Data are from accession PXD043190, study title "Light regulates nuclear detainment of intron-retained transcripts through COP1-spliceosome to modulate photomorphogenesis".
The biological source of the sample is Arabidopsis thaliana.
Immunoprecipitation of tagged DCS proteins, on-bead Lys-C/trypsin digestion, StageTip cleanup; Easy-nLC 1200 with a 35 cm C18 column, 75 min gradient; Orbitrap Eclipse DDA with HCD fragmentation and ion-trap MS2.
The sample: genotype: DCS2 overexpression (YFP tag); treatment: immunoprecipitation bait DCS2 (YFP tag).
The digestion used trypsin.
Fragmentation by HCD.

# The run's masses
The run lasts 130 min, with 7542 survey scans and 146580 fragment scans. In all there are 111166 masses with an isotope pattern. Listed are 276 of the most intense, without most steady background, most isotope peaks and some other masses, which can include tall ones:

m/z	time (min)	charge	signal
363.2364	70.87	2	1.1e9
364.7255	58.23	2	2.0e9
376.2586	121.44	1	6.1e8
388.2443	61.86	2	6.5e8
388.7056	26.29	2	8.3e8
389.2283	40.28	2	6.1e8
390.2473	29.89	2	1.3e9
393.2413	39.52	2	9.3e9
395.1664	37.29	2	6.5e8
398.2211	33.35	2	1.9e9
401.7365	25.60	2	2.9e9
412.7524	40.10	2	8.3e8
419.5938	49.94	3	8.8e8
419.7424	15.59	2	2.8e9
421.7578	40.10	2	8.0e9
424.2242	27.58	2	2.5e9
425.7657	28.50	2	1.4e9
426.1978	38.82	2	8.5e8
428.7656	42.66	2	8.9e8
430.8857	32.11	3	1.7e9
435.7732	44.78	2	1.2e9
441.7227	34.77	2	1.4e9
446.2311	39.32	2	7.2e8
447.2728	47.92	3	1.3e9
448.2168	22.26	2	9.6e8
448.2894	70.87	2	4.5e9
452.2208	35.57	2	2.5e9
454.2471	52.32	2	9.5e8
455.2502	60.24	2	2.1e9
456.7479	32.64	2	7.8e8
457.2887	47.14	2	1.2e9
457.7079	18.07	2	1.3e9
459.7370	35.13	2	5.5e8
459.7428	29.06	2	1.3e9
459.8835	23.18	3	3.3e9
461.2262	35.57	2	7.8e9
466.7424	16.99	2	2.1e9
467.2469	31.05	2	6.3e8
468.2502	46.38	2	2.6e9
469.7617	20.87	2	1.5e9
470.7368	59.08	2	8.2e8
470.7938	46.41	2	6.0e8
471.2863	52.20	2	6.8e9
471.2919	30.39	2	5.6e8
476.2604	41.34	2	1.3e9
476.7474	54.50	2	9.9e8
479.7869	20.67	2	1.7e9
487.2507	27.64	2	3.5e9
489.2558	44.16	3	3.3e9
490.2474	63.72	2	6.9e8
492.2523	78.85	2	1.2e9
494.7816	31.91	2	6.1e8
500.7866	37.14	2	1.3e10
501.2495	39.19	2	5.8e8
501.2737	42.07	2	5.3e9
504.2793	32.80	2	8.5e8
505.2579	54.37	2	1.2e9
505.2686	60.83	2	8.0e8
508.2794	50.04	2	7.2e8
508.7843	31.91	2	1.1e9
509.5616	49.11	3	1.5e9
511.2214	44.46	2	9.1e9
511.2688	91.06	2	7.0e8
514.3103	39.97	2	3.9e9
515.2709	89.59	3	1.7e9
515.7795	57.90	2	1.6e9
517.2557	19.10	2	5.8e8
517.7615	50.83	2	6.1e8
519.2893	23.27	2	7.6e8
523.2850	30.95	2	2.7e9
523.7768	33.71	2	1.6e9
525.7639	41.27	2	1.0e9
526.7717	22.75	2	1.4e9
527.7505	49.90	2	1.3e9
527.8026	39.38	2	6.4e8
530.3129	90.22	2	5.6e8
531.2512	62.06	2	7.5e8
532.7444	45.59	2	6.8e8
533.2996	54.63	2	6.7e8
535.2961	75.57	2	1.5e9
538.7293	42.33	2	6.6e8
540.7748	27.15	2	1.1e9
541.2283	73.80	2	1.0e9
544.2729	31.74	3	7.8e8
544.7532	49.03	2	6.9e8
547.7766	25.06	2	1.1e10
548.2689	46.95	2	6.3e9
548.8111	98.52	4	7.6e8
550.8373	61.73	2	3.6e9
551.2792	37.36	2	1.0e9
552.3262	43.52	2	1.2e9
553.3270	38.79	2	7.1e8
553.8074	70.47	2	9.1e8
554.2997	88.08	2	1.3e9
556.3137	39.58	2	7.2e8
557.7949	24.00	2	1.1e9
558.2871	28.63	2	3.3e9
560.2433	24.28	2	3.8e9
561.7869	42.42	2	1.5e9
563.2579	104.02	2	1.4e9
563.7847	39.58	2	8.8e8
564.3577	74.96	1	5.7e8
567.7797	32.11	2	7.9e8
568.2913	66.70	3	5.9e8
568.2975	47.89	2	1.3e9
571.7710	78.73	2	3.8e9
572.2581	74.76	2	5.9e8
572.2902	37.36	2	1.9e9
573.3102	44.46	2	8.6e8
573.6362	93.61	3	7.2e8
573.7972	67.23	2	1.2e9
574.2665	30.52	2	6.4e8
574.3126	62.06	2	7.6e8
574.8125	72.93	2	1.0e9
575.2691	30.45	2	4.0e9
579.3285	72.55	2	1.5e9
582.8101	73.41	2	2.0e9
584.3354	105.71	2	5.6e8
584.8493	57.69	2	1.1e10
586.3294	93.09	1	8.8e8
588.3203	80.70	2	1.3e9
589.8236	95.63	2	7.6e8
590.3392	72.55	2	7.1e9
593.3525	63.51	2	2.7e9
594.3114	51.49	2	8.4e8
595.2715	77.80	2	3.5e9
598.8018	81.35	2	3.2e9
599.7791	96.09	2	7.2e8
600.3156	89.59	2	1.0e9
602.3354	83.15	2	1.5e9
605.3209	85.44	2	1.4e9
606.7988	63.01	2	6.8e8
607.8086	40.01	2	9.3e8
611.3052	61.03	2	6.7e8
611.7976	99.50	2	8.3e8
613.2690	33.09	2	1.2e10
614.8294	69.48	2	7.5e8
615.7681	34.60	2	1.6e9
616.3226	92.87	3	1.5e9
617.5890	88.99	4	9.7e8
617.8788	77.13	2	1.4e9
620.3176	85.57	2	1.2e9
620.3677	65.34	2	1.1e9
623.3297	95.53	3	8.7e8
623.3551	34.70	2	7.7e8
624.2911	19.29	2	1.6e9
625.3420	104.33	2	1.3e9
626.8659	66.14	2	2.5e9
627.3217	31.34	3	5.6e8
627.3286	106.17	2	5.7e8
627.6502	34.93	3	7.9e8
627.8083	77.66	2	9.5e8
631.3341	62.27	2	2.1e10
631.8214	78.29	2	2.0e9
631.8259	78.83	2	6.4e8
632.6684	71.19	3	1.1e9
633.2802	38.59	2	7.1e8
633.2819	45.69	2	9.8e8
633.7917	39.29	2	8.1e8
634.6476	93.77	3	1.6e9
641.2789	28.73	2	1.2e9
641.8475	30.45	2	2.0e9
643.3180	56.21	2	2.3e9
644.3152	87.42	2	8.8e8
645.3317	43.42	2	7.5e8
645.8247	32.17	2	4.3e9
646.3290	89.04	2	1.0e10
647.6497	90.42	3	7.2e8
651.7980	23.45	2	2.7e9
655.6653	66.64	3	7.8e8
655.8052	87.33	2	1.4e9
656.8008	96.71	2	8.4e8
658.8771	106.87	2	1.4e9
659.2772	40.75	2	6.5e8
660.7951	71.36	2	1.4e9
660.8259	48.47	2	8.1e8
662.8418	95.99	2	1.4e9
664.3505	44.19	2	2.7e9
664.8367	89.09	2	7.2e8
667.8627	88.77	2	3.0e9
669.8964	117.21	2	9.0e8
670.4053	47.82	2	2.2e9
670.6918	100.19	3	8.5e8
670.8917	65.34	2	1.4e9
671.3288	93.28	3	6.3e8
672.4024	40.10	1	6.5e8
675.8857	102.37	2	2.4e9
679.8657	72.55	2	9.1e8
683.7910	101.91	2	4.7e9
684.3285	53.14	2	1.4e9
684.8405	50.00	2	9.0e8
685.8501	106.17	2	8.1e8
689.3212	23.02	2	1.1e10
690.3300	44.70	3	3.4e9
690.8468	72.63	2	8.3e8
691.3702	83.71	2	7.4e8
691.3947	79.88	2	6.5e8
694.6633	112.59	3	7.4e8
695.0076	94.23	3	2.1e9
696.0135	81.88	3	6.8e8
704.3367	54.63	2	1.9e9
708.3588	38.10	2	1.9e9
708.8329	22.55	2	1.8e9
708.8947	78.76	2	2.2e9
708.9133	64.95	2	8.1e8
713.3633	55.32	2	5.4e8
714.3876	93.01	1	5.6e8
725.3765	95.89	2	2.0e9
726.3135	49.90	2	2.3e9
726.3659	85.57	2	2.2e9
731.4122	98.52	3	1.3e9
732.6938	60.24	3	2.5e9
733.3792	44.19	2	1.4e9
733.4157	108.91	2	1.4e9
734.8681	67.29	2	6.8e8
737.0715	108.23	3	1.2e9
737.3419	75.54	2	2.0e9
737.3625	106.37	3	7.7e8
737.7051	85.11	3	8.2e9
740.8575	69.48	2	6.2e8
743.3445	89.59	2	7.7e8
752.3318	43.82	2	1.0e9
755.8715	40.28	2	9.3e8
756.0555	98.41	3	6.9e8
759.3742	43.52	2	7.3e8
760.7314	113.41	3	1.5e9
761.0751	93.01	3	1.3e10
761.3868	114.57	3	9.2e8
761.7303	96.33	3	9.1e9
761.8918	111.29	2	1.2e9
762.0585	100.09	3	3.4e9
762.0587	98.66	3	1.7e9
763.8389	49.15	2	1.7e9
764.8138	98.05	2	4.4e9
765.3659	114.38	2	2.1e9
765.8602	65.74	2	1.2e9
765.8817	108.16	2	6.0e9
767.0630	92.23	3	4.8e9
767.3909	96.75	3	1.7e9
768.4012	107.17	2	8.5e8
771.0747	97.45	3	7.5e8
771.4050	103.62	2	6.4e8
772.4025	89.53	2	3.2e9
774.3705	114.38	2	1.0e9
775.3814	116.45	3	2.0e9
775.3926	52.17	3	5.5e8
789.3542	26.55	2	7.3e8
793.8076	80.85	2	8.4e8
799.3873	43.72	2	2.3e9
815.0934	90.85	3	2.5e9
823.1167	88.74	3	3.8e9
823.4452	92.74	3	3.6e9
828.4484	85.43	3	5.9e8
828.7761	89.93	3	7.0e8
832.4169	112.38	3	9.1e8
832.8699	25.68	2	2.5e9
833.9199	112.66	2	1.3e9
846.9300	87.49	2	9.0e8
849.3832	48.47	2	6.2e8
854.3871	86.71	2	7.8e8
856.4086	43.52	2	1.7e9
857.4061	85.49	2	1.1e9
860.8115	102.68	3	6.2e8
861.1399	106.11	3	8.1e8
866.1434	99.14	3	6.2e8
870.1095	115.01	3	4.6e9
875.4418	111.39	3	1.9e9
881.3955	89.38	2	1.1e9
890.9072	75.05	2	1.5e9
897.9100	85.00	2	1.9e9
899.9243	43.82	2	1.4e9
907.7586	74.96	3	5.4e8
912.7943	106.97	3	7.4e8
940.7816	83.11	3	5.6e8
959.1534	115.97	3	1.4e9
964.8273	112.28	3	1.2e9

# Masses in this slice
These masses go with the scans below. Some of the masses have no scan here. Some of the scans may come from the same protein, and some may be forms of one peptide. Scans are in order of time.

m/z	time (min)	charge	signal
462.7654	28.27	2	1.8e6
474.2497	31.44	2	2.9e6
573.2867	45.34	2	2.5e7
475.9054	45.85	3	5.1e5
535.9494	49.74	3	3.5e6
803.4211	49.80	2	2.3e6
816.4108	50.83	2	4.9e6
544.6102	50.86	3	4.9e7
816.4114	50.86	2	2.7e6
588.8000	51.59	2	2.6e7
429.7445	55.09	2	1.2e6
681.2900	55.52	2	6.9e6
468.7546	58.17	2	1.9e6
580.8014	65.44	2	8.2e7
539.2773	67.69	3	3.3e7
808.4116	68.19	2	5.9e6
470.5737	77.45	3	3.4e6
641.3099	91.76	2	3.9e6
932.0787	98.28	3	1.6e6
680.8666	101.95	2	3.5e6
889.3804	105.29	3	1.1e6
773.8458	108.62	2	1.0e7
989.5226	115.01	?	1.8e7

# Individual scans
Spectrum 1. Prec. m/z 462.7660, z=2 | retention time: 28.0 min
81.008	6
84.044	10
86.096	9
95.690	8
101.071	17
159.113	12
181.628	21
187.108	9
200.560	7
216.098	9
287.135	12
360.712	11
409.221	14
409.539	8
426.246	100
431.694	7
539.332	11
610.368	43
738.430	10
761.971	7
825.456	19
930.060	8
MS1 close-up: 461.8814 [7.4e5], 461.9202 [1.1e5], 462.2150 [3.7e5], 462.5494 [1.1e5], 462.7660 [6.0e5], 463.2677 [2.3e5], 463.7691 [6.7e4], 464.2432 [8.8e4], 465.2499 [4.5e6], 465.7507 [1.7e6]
Proposed peptide: VSQAIPGPR
Conf.: 0.99
Source protein: Ribosomal RNA small subunit methyltransferase J (MAH20.10, Q93VT6)
Peak identities: 84.04 immonium Q-NH3, 86.10 immonium L/I, 101.07 immonium Q, 159.11 a2, 187.11 b2, 216.10 internal SQ, 287.14 internal SQA, 409.22 y4-NH3, 426.25 y4, 539.33 y5, 610.37 y6, 738.43 y7, 825.46 y8

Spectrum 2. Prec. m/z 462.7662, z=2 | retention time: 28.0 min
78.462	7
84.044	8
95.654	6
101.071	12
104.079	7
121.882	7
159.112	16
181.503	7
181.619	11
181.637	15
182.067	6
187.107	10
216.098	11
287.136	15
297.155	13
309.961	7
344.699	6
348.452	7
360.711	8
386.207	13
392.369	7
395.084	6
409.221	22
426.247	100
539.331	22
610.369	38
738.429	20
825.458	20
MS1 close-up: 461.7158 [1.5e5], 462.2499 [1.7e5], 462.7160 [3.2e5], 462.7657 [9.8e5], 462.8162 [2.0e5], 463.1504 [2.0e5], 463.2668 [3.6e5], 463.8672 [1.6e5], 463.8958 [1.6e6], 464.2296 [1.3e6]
The same precursor as scan 1 and at about the same time. Recurring here: scan 1's b2, y4, y5, y6, y7 and y8.
Proposed peptide: VSQAIPGPR
Conf.: 0.99
Source protein: Ribosomal RNA small subunit methyltransferase J (MAH20.10, Q93VT6)
Peak identities: 84.04 immonium Q-NH3, 101.07 immonium Q, 159.11 a2, 187.11 b2, 216.10 internal SQ, 287.14 internal SQA, 297.16 b3-H2O, 386.21 b4, 409.22 y4-NH3, 426.25 y4, 539.33 y5, 610.37 y6, 738.43 y7, 825.46 y8

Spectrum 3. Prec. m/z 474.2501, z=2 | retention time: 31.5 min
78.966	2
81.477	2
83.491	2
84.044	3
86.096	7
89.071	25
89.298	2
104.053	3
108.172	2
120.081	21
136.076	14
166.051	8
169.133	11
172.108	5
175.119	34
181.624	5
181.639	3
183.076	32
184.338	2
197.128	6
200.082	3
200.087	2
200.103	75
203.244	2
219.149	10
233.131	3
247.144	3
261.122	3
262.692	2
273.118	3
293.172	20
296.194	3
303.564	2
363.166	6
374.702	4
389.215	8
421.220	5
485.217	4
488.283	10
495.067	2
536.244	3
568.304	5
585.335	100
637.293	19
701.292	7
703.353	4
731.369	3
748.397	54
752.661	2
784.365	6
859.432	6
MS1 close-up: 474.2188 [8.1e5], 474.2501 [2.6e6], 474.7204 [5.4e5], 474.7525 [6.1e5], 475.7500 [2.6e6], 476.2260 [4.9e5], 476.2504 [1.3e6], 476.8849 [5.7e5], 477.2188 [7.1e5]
Proposed peptide: AQYPVVDR
Conf.: 0.99
Source protein: At4g16450 (DL4250W, Q84W12)
Peak identities: 84.04 immonium Q-NH3, 136.08 immonium Y, 169.13 internal PV-CO, 172.11 a2, 175.12 y1, 183.08 b2-NH3, 197.13 internal PV, 200.10 b2, 233.13 internal YP-CO, 261.12 internal YP, 273.12 y2-NH3, 293.17 y5^2+, 296.19 internal PVV, 363.17 b3, 374.70 y6^2+, 389.22 y3, 488.28 y4, 568.30 y5-NH3, 585.34 y5, 731.37 y6-NH3, 748.40 y6, 859.43 y7-NH3

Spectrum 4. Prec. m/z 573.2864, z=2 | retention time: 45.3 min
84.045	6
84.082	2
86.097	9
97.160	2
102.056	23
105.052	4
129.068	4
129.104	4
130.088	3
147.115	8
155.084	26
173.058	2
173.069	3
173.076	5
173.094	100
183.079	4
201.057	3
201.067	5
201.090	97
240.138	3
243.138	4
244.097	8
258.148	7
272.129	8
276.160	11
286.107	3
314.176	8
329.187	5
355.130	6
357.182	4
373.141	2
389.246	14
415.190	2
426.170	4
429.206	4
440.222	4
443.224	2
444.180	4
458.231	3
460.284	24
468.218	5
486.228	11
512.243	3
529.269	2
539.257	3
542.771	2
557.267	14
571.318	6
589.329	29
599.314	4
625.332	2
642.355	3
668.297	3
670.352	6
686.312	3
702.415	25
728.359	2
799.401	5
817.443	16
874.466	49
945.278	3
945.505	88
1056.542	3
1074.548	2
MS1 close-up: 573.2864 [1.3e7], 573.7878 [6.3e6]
Proposed peptide: AEAGDIEALEK
Conf.: 0.99
Source protein: Ribosomal RNA small subunit methyltransferase J (MAH20.10, Q93VT6)
Peak identities: 84.05 immonium E-H2O, 84.08 immonium K-NH3, 86.10 immonium L/I, 102.06 immonium E, 129.07 internal AG, 129.10 y1-H2O, 130.09 y1-NH3, 147.12 y1, 173.06 internal GD, 173.09 a2, 183.08 b2-H2O, 201.09 b2, 243.14 internal IE, 244.10 internal AGD, 258.15 y2-H2O, 272.13 b3, 276.16 y2, 314.18 internal IEA, 357.18 internal AGDI, 373.14 internal EAGD, 389.25 y3, 415.19 internal GDIE, 426.17 b5-H2O, 429.21 internal DIEA, 443.22 internal EALE, 444.18 b5, 460.28 y4, 529.27 y10-NH3^2+, 539.26 b6-H2O, 557.27 b6, 571.32 y5-H2O, 589.33 y5, 668.30 b7-H2O, 686.31 b7, 702.42 y6, 817.44 y7, 874.47 y8, 945.51 y9, 1056.54 y10-H2O, 1074.55 y10

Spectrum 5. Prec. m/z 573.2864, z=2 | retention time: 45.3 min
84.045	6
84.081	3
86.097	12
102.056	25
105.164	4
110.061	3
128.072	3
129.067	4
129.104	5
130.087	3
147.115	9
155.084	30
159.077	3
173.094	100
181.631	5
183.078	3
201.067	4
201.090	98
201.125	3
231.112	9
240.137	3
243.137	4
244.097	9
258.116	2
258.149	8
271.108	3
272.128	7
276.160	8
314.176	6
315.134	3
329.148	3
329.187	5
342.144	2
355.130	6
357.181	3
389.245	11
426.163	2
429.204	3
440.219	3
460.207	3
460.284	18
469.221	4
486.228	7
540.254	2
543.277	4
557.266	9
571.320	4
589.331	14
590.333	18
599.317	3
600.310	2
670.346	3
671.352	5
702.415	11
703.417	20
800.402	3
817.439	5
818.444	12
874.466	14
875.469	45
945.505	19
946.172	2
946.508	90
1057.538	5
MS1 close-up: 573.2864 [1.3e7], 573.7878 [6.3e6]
The same precursor as scan 4 and at about the same time. Recurring here: that scan's y2, y3, y4, y5, y6, y7, y8 and y9.
Proposed peptide: AEAGDIEALEK
Conf.: 0.99
Source protein: Ribosomal RNA small subunit methyltransferase J (MAH20.10, Q93VT6)
Peak identities: 84.05 immonium E-H2O, 84.08 immonium K-NH3, 86.10 immonium L/I, 102.06 immonium E, 129.07 internal AG, 129.10 y1-H2O, 130.09 y1-NH3, 147.12 y1, 173.09 a2, 183.08 b2-H2O, 201.09 b2, 243.14 internal IE, 244.10 internal AGD, 258.15 y2-H2O, 272.13 b3, 276.16 y2, 314.18 internal IEA, 329.15 b4, 357.18 internal AGDI, 389.25 y3, 429.20 internal DIEA, 460.28 y4, 557.27 b6, 571.32 y5-H2O, 589.33 y5, 702.42 y6, 817.44 y7, 874.47 y8, 945.51 y9

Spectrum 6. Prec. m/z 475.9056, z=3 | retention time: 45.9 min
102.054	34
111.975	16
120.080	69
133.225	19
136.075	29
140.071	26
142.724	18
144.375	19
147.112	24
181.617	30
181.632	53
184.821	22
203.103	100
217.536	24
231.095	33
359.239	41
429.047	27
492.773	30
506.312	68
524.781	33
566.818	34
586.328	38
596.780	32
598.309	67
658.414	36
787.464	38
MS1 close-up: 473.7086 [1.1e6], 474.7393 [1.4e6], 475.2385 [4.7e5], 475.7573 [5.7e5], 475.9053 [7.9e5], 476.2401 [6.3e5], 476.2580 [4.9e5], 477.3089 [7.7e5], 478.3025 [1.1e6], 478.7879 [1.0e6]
Proposed peptide: TEFNM[+15.9949]EEILRK
Conf.: 0.99
Source protein: Ribosomal RNA small subunit methyltransferase J (MAH20.10, Q93VT6)
Peak identities: 102.05 immonium E, 120.08 immonium F, 147.11 y1, 203.10 a2, 231.10 b2, 492.77 y8-CH4SO^2+, 524.78 y8^2+, 598.31 y9^2+, 658.41 y5, 787.46 y6

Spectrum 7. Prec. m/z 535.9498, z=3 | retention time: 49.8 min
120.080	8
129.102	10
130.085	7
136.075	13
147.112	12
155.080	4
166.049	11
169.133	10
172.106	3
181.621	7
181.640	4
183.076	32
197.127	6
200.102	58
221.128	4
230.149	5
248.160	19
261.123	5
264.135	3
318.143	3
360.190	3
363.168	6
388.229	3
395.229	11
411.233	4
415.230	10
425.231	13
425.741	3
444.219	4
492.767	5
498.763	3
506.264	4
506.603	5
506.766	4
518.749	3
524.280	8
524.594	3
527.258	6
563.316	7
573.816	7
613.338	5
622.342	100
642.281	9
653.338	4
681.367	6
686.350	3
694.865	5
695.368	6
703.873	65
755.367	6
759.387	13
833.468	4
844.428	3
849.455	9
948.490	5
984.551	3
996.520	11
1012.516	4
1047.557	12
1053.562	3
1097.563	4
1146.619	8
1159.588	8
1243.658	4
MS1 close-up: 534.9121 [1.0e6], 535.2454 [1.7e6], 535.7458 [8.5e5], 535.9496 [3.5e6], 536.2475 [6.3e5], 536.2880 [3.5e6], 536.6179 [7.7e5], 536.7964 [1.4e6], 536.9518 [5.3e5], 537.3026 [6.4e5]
Compared with scan 3, this peptide measures about 658.34 Da heavier. Recurring here: that scan's b2 and b3. Moved by the same mass, divided by the ion's charge: that scan's y1 to 833.47 (y7 here), y3 to 1047.56 (y9 here), y4 to 1146.62 (y10 here), y5 to 1243.66 (y11 here), y5^2+ to 622.34 (y11^2+ here).
Proposed peptide: AQYPVVDRNPAFTK
Conf.: 0.99
Source protein: At4g16450 (DL4250W, Q84W12)
Peak identities: 120.08 immonium F, 129.10 y1-H2O, 130.09 y1-NH3, 136.08 immonium Y, 147.11 y1, 169.13 internal PV-CO, 172.11 a2, 183.08 b2-NH3, 197.13 internal PV, 200.10 b2, 230.15 y2-H2O, 248.16 y2, 261.12 internal YP, 360.19 internal YPV, 363.17 b3, 395.23 y3, 415.23 y11^3+, 524.28 y9^2+, 563.32 y5, 573.82 y10^2+, 613.34 y11-H2O^2+, 622.34 y11^2+, 681.37 internal PVVDRN, 694.87 y12-H2O^2+, 695.37 y12-NH3^2+, 703.87 y12^2+, 755.37 b7-H2O, 759.39 y13-NH3^2+, 833.47 y7, 948.49 y8, 1047.56 y9, 1146.62 y10, 1243.66 y11

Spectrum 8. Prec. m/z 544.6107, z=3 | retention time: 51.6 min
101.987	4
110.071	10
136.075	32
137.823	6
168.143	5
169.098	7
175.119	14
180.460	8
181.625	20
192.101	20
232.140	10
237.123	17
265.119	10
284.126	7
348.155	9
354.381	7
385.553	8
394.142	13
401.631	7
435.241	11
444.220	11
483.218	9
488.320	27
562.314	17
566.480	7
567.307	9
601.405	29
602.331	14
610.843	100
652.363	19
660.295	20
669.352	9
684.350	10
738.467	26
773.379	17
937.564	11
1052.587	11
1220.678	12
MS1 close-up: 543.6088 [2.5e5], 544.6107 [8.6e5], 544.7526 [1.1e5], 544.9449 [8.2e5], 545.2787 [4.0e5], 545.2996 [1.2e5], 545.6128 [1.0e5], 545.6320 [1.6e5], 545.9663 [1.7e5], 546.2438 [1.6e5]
Proposed peptide: YTM[+15.9949]PADAQHITVLR
Conf.: 0.99
Source protein: Glutamate decarboxylase 2 (GAD2, Q42472)
Peak identities: 110.07 immonium H, 136.08 immonium Y, 169.10 internal PA, 175.12 y1, 237.12 a2, 265.12 b2, 284.13 internal PAD, 348.16 b3-CH4SO, 394.14 b3-H2O, 483.22 internal PADAQ, 488.32 y4, 562.31 y10^2+, 601.41 y5, 602.33 y11-NH3^2+, 610.84 y11^2+, 738.47 y6, 937.56 y8, 1052.59 y9, 1220.68 y11

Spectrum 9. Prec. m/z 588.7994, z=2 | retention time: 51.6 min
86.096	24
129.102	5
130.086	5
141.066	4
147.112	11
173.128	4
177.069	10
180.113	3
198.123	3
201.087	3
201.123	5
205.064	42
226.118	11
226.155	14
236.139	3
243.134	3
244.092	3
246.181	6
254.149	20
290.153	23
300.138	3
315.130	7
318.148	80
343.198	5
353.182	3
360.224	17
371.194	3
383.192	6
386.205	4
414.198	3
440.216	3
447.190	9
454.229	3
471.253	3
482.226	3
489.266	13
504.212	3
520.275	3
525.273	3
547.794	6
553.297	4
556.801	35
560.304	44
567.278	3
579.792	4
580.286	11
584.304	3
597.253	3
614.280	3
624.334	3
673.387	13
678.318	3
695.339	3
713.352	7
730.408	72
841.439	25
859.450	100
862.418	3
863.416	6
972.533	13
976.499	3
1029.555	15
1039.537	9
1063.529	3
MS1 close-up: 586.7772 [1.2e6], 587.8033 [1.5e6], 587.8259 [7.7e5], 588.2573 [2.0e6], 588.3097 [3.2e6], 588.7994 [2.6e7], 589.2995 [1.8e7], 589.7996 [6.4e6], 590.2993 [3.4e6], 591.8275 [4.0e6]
Proposed peptide: M[+15.9949]GIEGIAENVK
Conf.: 0.99
Source protein: Glutamate decarboxylase 2 (GAD2, Q42472)
Peak identities: 86.10 immonium L/I, 129.10 y1-H2O, 130.09 y1-NH3, 141.07 b2-CH4SO, 147.11 y1, 177.07 a2, 201.09 internal AE, 205.06 b2, 243.13 internal IE, 244.09 internal EN, 246.18 y2, 254.15 b3-CH4SO, 290.15 a3, 300.14 b3-H2O, 315.13 internal AEN, 318.15 b3, 343.20 y3-NH3, 360.22 y3, 371.19 internal EGIA, 383.19 b4-CH4SO, 414.20 internal AENV, 440.22 b5-CH4SO, 447.19 b4, 471.25 y4-H2O, 489.27 y4, 504.21 b5, 553.30 b6-CH4SO, 556.80 prec-CH4SO^2+, 560.30 y5, 579.79 prec-H2O^2+, 580.29 prec-NH3^2+, 624.33 b7-CH4SO, 673.39 y6, 730.41 y7, 841.44 y8-H2O, 859.45 y8, 972.53 y9, 1029.56 y10

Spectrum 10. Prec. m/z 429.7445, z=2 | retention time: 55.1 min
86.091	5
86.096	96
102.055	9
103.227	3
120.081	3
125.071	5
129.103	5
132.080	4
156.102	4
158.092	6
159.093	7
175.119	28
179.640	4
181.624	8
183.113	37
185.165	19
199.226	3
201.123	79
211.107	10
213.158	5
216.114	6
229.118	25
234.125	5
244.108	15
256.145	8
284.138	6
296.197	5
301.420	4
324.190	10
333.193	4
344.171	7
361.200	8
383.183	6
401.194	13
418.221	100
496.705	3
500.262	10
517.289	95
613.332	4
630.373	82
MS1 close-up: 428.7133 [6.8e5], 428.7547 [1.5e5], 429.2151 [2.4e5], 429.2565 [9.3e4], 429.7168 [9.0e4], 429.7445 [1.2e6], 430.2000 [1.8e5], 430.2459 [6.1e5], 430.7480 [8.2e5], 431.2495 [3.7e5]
Proposed peptide: EVIVGWR
Conf.: 0.99
Source protein: Glutamate decarboxylase 2 (GAD2, Q42472)
Peak identities: 86.10 immonium L/I, 102.06 a1, 158.09 y1-NH3, 159.09 immonium W, 175.12 y1, 185.17 internal VI-CO, 201.12 a2, 211.11 b2-H2O, 213.16 internal VI, 216.11 internal GW-CO, 229.12 b2, 244.11 internal GW, 324.19 b3-H2O, 344.17 y2-NH3, 361.20 y2, 401.19 y3-NH3, 418.22 y3, 500.26 y4-NH3, 517.29 y4, 630.37 y5

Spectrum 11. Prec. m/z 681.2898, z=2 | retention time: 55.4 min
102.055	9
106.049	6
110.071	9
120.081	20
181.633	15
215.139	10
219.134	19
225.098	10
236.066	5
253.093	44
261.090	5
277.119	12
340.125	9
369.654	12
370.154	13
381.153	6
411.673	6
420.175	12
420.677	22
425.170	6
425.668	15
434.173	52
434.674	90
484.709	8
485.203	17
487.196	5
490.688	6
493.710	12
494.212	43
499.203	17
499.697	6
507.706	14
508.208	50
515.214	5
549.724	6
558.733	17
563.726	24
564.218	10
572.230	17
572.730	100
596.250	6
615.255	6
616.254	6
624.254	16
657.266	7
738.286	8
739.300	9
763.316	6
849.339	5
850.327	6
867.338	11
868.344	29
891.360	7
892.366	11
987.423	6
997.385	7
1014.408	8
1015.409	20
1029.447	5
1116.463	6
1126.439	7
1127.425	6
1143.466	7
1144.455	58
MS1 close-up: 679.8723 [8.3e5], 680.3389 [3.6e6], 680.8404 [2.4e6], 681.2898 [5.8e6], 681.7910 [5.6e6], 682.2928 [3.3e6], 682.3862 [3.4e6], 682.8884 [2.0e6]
Proposed peptide: DHSFHNEFEIS
Conf.: 0.99
Source protein: Glutamate decarboxylase 2 (GAD2, Q42472)
Peak identities: 102.06 immonium E, 106.05 y1, 110.07 immonium H, 120.08 immonium F, 219.13 y2, 225.10 a2, 253.09 b2, 340.13 b3, 369.65 b6^2+, 381.15 internal HNE, 425.17 b7-H2O^2+, 434.17 b7^2+, 487.20 b4, 507.71 b8^2+, 572.23 b9^2+, 624.25 b5, 738.29 b6, 849.34 b7-H2O, 867.34 b7, 997.39 b8-NH3, 1014.41 b8, 1126.44 b9-NH3, 1143.47 b9

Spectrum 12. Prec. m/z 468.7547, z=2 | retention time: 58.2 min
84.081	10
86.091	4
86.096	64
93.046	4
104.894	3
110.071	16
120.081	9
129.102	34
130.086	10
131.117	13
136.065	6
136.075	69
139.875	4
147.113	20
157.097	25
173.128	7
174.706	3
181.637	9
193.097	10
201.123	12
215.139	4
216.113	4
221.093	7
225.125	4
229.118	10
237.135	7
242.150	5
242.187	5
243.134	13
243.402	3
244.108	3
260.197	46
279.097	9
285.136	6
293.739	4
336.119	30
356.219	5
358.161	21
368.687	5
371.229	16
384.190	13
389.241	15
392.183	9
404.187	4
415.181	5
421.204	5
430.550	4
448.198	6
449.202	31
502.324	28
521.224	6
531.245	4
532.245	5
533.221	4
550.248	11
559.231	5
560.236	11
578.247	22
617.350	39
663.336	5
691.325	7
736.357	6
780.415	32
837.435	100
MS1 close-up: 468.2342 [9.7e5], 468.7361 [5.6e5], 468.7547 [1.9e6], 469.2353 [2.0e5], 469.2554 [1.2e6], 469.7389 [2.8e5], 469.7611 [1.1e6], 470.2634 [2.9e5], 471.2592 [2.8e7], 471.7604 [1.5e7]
Proposed peptide: VGYDLELK
Conf.: 0.99
Source protein: Diacylglycerol O-acyltransferase 2 (DGAT2, Q9ASU1)
Peak identities: 84.08 immonium K-NH3, 86.10 immonium L/I, 129.10 a2, 130.09 y1-NH3, 136.08 immonium Y, 147.11 y1, 157.10 b2, 193.10 internal GY-CO, 201.12 internal DL-CO, 215.14 internal LE-CO, 221.09 internal GY, 225.13 internal LE-H2O, 229.12 internal DL, 242.19 y2-H2O, 243.13 internal LE, 260.20 y2, 279.10 internal YD, 336.12 internal GYD, 356.22 internal LEL, 358.16 internal DLE, 371.23 y3-H2O, 389.24 y3, 392.18 internal YDL, 449.20 internal GYDL, 502.32 y4, 521.22 internal YDLE, 617.35 y5, 780.42 y6, 837.44 y7

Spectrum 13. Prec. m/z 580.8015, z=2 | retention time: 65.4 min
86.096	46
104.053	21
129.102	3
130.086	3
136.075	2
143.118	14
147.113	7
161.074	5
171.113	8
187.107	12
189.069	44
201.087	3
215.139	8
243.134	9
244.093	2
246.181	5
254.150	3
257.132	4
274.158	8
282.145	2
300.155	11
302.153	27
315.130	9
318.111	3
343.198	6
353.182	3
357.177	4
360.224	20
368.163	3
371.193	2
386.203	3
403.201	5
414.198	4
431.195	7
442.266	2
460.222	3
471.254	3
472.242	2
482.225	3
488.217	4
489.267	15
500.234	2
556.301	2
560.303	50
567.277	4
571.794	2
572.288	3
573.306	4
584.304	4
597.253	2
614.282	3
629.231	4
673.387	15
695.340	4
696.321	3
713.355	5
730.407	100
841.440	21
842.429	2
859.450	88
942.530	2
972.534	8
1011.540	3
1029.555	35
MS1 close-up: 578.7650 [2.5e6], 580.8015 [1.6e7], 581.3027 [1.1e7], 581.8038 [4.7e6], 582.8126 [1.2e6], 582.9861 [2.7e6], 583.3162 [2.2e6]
Relative to scan 9, the neutral mass is about 16.00 Da lighter. Recurring here: scan 9's y3, y4, y5, y6, y7, y8, y9 and y10. Shifted by that mass: scan 9's b2 to 189.07, b3 to 302.15, b4 to 431.20, b5 to 488.22.
Proposed peptide: MGIEGIAENVK
Conf.: 0.99
Source protein: Glutamate decarboxylase 2 (GAD2, Q42472)
Peak identities: 86.10 immonium L/I, 104.05 immonium M, 129.10 y1-H2O, 130.09 y1-NH3, 143.12 internal GI-CO, 147.11 y1, 161.07 a2, 171.11 internal GI, 189.07 b2, 201.09 internal AE, 215.14 internal IE-CO, 243.13 internal IE, 244.09 internal EN, 246.18 y2, 274.16 a3, 282.15 internal GIE-H2O, 300.16 internal GIE, 302.15 b3, 315.13 internal AEN, 343.20 y3-NH3, 357.18 internal GIEG, 360.22 y3, 371.19 internal EGIA, 403.20 a4, 414.20 internal AENV, 431.20 b4, 460.22 a5, 471.25 y4-H2O, 472.24 y4-NH3, 488.22 b5, 489.27 y4, 560.30 y5, 571.79 prec-H2O^2+, 572.29 prec-NH3^2+, 673.39 y6, 730.41 y7, 841.44 y8-H2O, 842.43 y8-NH3, 859.45 y8, 972.53 y9, 1011.54 y10-H2O, 1029.56 y10

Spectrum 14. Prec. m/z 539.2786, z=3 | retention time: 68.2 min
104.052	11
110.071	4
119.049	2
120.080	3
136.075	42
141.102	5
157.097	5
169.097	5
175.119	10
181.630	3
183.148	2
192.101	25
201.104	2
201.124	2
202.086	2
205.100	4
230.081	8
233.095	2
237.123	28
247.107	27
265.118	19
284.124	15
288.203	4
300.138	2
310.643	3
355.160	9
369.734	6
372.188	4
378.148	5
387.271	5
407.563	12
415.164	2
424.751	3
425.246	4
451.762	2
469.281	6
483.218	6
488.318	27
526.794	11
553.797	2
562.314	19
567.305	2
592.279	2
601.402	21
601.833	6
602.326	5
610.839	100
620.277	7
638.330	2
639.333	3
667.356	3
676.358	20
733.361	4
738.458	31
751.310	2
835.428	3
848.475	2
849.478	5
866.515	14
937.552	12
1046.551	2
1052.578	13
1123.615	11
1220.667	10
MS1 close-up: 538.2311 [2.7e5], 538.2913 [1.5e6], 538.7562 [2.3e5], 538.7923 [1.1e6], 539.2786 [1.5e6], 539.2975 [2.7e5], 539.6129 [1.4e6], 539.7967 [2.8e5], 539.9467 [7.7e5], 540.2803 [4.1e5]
Against scan 8, the neutral mass is about 16.00 Da lighter. Recurring here: scan 8's y4, y5, y6, y8, y9, y10^2+, y11 and y11^2+.
Proposed peptide: YTMPADAQHITVLR
Conf.: 0.99
Source protein: Glutamate decarboxylase 2 (GAD2, Q42472)
Peak identities: 104.05 immonium M, 110.07 immonium H, 136.08 immonium Y, 141.10 internal PA-CO, 169.10 internal PA, 175.12 y1, 201.12 internal TV, 205.10 internal TM-CO, 233.10 internal TM, 237.12 a2, 247.11 b2-H2O, 265.12 b2, 284.12 internal PAD, 288.20 y2, 300.14 internal MPA, 355.16 internal PADA, 369.73 y6^2+, 378.15 b3-H2O, 387.27 y3, 407.56 y11^3+, 415.16 internal MPAD, 424.75 y7-H2O^2+, 425.25 y7-NH3^2+, 469.28 y8^2+, 483.22 internal PADAQ, 488.32 y4, 526.79 y9^2+, 553.80 y10-NH3^2+, 562.31 y10^2+, 601.40 y5, 601.83 y11-H2O^2+, 602.33 y11-NH3^2+, 610.84 y11^2+, 620.28 internal PADAQH, 667.36 y12-H2O^2+, 676.36 y12^2+, 738.46 y6, 866.52 y7, 937.55 y8, 1052.58 y9, 1123.62 y10, 1220.67 y11

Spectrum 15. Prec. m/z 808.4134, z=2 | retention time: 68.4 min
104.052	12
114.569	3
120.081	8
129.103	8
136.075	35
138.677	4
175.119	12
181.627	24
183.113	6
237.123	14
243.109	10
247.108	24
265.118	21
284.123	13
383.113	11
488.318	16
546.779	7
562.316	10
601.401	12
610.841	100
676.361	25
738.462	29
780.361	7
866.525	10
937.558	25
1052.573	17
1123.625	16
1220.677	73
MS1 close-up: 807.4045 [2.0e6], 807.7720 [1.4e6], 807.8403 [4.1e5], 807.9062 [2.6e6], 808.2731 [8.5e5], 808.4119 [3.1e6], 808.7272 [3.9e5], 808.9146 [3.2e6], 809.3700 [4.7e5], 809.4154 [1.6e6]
The same neutral mass as scan 14, in a different charge state and at about the same time. Recurring here: scan 14's y7, y8, y9, y10, y10^2+, y11, y11^2+ and y12^2+.
Proposed peptide: YTMPADAQHITVLR
Conf.: 0.99
Source protein: Glutamate decarboxylase 2 (GAD2, Q42472)
Peak identities: 104.05 immonium M, 136.08 immonium Y, 175.12 y1, 237.12 a2, 247.11 b2-H2O, 265.12 b2, 284.12 internal PAD, 488.32 y4, 562.32 y10^2+, 601.40 y5, 610.84 y11^2+, 676.36 y12^2+, 738.46 y6, 866.53 y7, 937.56 y8, 1052.57 y9, 1123.63 y10, 1220.68 y11

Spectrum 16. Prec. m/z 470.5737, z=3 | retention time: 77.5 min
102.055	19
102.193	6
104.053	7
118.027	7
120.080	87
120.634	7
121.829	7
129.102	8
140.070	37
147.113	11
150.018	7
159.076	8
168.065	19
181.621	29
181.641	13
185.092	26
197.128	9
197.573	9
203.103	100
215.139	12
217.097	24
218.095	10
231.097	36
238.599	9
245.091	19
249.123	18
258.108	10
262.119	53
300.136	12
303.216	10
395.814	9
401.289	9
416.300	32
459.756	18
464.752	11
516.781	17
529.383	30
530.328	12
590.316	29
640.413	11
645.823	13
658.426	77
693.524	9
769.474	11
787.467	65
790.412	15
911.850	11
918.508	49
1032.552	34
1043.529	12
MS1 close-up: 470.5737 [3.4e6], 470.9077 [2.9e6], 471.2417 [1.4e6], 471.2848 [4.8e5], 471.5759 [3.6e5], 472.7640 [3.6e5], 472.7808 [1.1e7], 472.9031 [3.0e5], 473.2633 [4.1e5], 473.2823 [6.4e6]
Relative to scan 6, the neutral mass is about 16.00 Da lighter. The peaks in common include that scan's b2, y1, y5 and y6. Moved by the same mass, divided by the ion's charge: scan 6's y8^2+ to 516.78, y9^2+ to 590.32.
Proposed peptide: TEFNMEEILRK
Conf.: 0.99
Source protein: Ribosomal RNA small subunit methyltransferase J (MAH20.10, Q93VT6)
Peak identities: 102.06 immonium E, 104.05 immonium M, 120.08 immonium F, 129.10 y1-H2O, 147.11 y1, 203.10 a2, 231.10 b2, 262.12 internal FN, 303.22 y2, 416.30 y3, 459.76 y7^2+, 516.78 y8^2+, 529.38 y4, 590.32 y9^2+, 640.41 y5-H2O, 645.82 y10-H2O^2+, 658.43 y5, 787.47 y6, 918.51 y7, 1032.55 y8

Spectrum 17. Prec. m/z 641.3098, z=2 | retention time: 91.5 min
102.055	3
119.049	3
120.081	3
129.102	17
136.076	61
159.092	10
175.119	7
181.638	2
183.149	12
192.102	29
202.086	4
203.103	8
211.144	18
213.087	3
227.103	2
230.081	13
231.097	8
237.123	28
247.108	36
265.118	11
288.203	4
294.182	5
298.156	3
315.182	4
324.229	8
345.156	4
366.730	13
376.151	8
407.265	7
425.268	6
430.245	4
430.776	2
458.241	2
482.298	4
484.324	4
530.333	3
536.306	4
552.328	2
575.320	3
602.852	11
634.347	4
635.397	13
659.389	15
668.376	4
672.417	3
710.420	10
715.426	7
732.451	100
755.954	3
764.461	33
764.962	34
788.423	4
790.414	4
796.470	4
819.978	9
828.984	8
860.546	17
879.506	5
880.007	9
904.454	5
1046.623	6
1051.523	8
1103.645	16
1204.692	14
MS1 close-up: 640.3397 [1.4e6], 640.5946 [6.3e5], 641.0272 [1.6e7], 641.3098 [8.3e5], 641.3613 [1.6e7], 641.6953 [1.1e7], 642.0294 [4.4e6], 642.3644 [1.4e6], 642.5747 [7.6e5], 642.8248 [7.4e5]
Against scan 16, the neutral mass is about 128.09 Da lighter. Shared peaks include that scan's b2. Shifted by that mass: scan 16's y2 to 175.12 (y1 here), y3 to 288.20 (y2 here), y5 to 530.33 (y4 here), y7 to 790.41 (y6 here), y8 to 904.45 (y7 here).
Proposed peptide: TEFNMEEILR
Conf.: 0.90
Source protein: Ribosomal RNA small subunit methyltransferase J (MAH20.10, Q93VT6)
Peak identities: 102.06 immonium E, 120.08 immonium F, 175.12 y1, 203.10 a2, 213.09 b2-H2O, 231.10 b2, 288.20 y2, 530.33 y4, 790.41 y6, 904.45 y7, 1051.52 y8
Probably mixed in: HHLFVPGPVNIPEPVIR, charge 3, m/z 641.03; its peaks: 484.32 y4, 634.35 b5, 710.42 y6, 788.42 b7

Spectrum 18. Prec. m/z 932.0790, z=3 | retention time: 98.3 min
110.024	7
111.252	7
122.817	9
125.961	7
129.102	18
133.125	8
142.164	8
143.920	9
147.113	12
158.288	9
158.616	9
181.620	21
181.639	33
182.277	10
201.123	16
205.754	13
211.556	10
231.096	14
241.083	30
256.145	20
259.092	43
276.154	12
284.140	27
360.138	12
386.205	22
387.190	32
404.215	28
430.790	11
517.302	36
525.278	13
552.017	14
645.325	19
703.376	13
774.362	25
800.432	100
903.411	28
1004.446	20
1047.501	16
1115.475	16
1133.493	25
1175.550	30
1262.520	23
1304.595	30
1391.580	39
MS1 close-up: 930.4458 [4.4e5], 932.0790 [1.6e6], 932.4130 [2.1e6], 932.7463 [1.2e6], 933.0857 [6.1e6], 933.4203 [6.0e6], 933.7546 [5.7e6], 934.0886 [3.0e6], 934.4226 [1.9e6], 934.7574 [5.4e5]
Proposed peptide: KNSSVEEETEEEVEEDMPWIQEK
Conf.: 0.99
Source protein: Ribosomal RNA small subunit methyltransferase J (MAH20.10, Q93VT6)
Peak identities: 129.10 y1-H2O, 147.11 y1, 231.10 internal ET, 241.08 internal EE-H2O, 256.15 internal PW-CO, 259.09 internal EE, 276.15 y2, 284.14 internal PW, 360.14 internal EET, 386.21 y3-H2O, 387.19 y3-NH3, 404.22 y3, 517.30 y4, 645.33 b6, 703.38 y5, 774.36 b7, 800.43 y6, 903.41 b8, 1004.45 b9, 1115.48 b10-H2O, 1133.49 b10, 1175.55 y9, 1262.52 b11, 1304.60 y10, 1391.58 b12

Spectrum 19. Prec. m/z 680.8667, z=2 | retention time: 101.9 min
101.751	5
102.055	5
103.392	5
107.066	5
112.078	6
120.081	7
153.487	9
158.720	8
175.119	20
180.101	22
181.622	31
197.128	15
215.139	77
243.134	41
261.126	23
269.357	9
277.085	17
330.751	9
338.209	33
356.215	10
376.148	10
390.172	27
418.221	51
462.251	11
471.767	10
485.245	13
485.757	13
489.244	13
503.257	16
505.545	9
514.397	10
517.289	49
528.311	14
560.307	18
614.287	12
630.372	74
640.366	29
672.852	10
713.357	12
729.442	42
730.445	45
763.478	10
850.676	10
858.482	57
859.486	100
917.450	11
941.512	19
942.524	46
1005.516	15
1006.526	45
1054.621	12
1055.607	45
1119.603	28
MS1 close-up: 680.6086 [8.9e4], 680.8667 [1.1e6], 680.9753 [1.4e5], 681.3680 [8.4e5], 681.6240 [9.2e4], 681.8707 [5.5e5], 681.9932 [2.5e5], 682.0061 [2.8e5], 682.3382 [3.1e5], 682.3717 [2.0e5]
Compared with scan 10, the neutral mass is about 502.24 Da heavier. Recurring here: scan 10's y1, y3, y4 and y5.
Proposed peptide: EILM[+15.9949]EVIVGWR
Conf.: 0.99
Source protein: Glutamate decarboxylase 2 (GAD2, Q42472)
Peak identities: 102.06 a1, 175.12 y1, 215.14 a2, 243.13 b2, 261.13 internal LM[+15.9949], 277.09 internal M[+15.9949]E, 338.21 b3-H2O, 356.22 b3, 390.17 internal LM[+15.9949]E, 418.22 y3, 485.25 b4-H2O, 503.26 b4, 517.29 y4, 614.29 b5-H2O, 630.37 y5, 713.36 b6-H2O, 729.44 y6, 858.48 y7, 1005.52 y8

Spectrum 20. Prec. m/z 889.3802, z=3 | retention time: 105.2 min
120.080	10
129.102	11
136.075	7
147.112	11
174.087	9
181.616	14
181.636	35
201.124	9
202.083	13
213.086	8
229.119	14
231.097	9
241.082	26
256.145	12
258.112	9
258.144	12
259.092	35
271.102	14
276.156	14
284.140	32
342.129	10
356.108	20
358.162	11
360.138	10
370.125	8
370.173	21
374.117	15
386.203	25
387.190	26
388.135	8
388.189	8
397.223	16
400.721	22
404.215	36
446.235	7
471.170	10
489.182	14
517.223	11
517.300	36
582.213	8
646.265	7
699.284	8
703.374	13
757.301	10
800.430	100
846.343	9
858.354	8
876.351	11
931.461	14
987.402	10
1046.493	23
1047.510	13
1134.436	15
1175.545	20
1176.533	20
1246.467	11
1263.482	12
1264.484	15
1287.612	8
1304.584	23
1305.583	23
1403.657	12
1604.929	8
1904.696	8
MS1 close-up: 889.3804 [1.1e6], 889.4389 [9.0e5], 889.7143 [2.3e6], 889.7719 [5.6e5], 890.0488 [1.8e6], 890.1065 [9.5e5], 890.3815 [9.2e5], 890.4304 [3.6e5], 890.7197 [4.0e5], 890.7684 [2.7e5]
Compared with scan 18, this peptide measures about 128.10 Da lighter. The peaks in common include that scan's y1, y2, y3, y4, y5, y6, y9 and y10. Shifted by that mass: scan 18's b6 to 517.22 (b5 here), b7 to 646.27 (b6 here), b9 to 876.35 (b8 here), b11 to 1134.44 (b10 here), b12 to 1263.48 (b11 here).
Proposed peptide: NSSVEEETEEEVEEDMPWIQEK
Conf.: 0.99
Source protein: Ribosomal RNA small subunit methyltransferase J (MAH20.10, Q93VT6)
Peak identities: 129.10 y1-H2O, 147.11 y1, 174.09 a2, 201.12 internal VE-CO, 202.08 b2, 213.09 internal ET-H2O, 229.12 internal VE, 231.10 internal ET, 241.08 internal EE-H2O, 256.15 internal PW-CO, 258.14 y2-H2O, 259.09 internal EE, 271.10 b3-H2O, 276.16 y2, 284.14 internal PW, 342.13 internal EET-H2O, 356.11 internal EED-H2O, 358.16 internal VEE, 360.14 internal EET, 370.13 internal EEE-H2O, 370.17 b4-H2O, 374.12 internal EED, 386.20 y3-H2O, 387.19 y3-NH3, 388.14 internal EEE, 388.19 b4, 397.22 internal PWI, 400.72 y6^2+, 404.22 y3, 489.18 internal EEET, 517.22 b5, 517.30 y4, 646.27 b6, 703.37 y5, 757.30 b7-H2O, 800.43 y6, 858.35 b8-H2O, 876.35 b8, 931.46 y7, 987.40 b9-H2O, 1046.49 y8, 1134.44 b10, 1175.55 y9, 1246.47 b11-NH3, 1263.48 b11, 1264.48 b11 M+1, 1304.58 y10, 1305.58 y10 M+1, 1403.66 y11

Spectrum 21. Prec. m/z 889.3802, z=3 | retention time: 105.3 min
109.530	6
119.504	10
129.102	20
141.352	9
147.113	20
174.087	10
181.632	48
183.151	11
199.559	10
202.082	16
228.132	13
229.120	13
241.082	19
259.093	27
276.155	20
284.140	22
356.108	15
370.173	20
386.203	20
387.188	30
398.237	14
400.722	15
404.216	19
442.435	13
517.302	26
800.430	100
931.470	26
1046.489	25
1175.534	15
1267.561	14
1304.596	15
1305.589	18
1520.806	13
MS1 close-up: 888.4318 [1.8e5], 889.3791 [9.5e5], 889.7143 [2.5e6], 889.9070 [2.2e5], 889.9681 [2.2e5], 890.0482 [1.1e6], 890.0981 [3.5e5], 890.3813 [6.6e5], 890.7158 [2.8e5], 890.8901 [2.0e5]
Same precursor as scan 20 and at about the same time. Shared peaks include scan 20's y3, y4, y6, y6^2+, y7, y8, y9 and y10.
Proposed peptide: NSSVEEETEEEVEEDMPWIQEK
Conf.: 0.90
Source protein: Ribosomal RNA small subunit methyltransferase J (MAH20.10, Q93VT6)
Peak identities: 129.10 y1-H2O, 147.11 y1, 174.09 a2, 202.08 b2, 229.12 internal VE, 241.08 internal EE-H2O, 259.09 internal EE, 276.16 y2, 284.14 internal PW, 370.17 b4-H2O, 386.20 y3-H2O, 387.19 y3-NH3, 400.72 y6^2+, 404.22 y3, 517.30 y4, 800.43 y6, 931.47 y7, 1046.49 y8, 1175.53 y9, 1267.56 y21-H2O^2+, 1304.60 y10, 1305.59 y10 M+1

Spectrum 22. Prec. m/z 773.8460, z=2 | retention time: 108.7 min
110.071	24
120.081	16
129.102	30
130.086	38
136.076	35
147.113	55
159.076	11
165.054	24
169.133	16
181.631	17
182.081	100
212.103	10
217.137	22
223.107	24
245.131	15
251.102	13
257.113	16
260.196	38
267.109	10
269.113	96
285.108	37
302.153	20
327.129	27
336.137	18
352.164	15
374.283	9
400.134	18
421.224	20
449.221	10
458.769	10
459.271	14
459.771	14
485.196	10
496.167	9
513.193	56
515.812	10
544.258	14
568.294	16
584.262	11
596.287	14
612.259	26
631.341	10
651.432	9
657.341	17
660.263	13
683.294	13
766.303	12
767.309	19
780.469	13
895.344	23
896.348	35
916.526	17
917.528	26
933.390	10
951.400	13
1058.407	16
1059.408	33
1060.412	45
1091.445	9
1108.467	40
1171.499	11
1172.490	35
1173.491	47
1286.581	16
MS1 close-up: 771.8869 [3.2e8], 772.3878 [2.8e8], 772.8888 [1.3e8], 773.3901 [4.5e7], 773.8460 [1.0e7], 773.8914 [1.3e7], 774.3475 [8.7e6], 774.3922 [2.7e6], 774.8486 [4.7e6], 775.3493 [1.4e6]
Proposed peptide: LMGFFPNDGEVASY
Conf.: 0.99
Source protein: At4g16450 (DL4250W, Q84W12)
Peak identities: 120.08 immonium F, 136.08 immonium Y, 182.08 y1, 217.14 a2, 245.13 b2, 251.10 y2-H2O, 269.11 y2, 302.15 b3, 327.13 internal PND, 336.14 internal MGF, 352.16 internal GFF, 421.22 a4, 449.22 b4, 513.19 internal PNDGE, 568.29 a5, 596.29 b5, 612.26 internal PNDGEV, 933.39 y9-H2O, 951.40 y9, 1091.45 b10-NH3, 1108.47 b10

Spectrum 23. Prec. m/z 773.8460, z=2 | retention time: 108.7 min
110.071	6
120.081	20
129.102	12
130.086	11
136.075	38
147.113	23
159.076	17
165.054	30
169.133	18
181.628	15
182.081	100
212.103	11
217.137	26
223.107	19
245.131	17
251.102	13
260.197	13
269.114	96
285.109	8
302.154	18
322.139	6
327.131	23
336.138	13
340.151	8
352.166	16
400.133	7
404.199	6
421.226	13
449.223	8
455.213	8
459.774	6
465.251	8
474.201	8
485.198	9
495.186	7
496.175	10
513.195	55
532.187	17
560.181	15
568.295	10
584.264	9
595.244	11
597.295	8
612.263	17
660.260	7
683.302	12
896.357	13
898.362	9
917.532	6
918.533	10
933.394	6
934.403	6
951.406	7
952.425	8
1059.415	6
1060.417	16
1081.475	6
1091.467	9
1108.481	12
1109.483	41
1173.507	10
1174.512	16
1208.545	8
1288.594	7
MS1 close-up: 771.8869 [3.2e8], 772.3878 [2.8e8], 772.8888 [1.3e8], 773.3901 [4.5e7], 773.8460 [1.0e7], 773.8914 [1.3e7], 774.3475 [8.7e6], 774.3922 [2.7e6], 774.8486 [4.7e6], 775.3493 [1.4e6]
Same precursor as scan 22 and at about the same time. Recurring here: scan 22's b2, b3, b4, b10, y1, y2 and y9.
Proposed peptide: LMGFFPNDGEVASY
Conf.: 0.99
Source protein: At4g16450 (DL4250W, Q84W12)
Peak identities: 120.08 immonium F, 136.08 immonium Y, 182.08 y1, 217.14 a2, 245.13 b2, 251.10 y2-H2O, 269.11 y2, 302.15 b3, 322.14 y3-H2O, 327.13 internal PND, 336.14 internal MGF, 340.15 y3, 352.17 internal GFF, 421.23 a4, 449.22 b4, 474.20 internal FPND, 513.20 internal PNDGE, 612.26 internal PNDGEV, 933.39 y9-H2O, 934.40 y9-H2O M+1, 951.41 y9, 1108.48 b10

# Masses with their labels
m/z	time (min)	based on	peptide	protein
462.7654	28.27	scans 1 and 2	VSQAIPGPR	MAH20.10
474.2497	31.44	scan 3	AQYPVVDR	At4g16450 (Q84W12)
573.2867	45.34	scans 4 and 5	AEAGDIEALEK	MAH20.10
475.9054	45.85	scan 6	TEFNM[+15.9949]EEILRK	MAH20.10
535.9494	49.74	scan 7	AQYPVVDRNPAFTK	At4g16450 (Q84W12)
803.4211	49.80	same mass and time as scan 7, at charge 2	AQYPVVDRNPAFTK	At4g16450 (Q84W12)
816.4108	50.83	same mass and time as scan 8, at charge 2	YTM[+15.9949]PADAQHITVLR	GAD2
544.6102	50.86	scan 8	YTM[+15.9949]PADAQHITVLR	GAD2
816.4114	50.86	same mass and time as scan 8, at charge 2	YTM[+15.9949]PADAQHITVLR	GAD2
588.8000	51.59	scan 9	M[+15.9949]GIEGIAENVK	GAD2
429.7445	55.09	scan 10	EVIVGWR	GAD2
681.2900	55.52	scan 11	DHSFHNEFEIS	GAD2
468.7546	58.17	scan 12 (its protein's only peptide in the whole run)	VGYDLELK	DGAT2 (rests on one peptide)
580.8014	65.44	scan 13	MGIEGIAENVK	GAD2
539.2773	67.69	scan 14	YTMPADAQHITVLR	GAD2
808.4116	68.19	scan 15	YTMPADAQHITVLR	GAD2
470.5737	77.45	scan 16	TEFNMEEILRK	MAH20.10
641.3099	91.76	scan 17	TEFNMEEILR	MAH20.10
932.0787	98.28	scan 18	KNSSVEEETEEEVEEDMPWIQEK	MAH20.10
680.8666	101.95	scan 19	EILM[+15.9949]EVIVGWR	GAD2
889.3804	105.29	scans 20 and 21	NSSVEEETEEEVEEDMPWIQEK	MAH20.10
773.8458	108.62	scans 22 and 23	LMGFFPNDGEVASY	At4g16450 (Q84W12)
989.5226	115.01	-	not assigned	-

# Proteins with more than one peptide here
- Scans 1, 2, 4, 5, 6, 16, 17, 18, 20 and 21: 6 peptides of Ribosomal RNA small subunit methyltransferase J (MAH20.10, Q93VT6). These scans cover residues 68-90, 101-109, 184-194 and 308-318 of its 346 residues.
- Scans 3, 7, 22 and 23: 3 peptides of At4g16450 (DL4250W, Q84W12). These scans cover residues 11-24 and 85-98 of its 106 residues.
- Scans 8, 9, 10, 11, 13, 14, 15 and 19: 5 peptides of Glutamate decarboxylase 2 (GAD2, Q42472). These scans cover residues 381-391, 404-417, 454-464 and 471-481 of its 494 residues.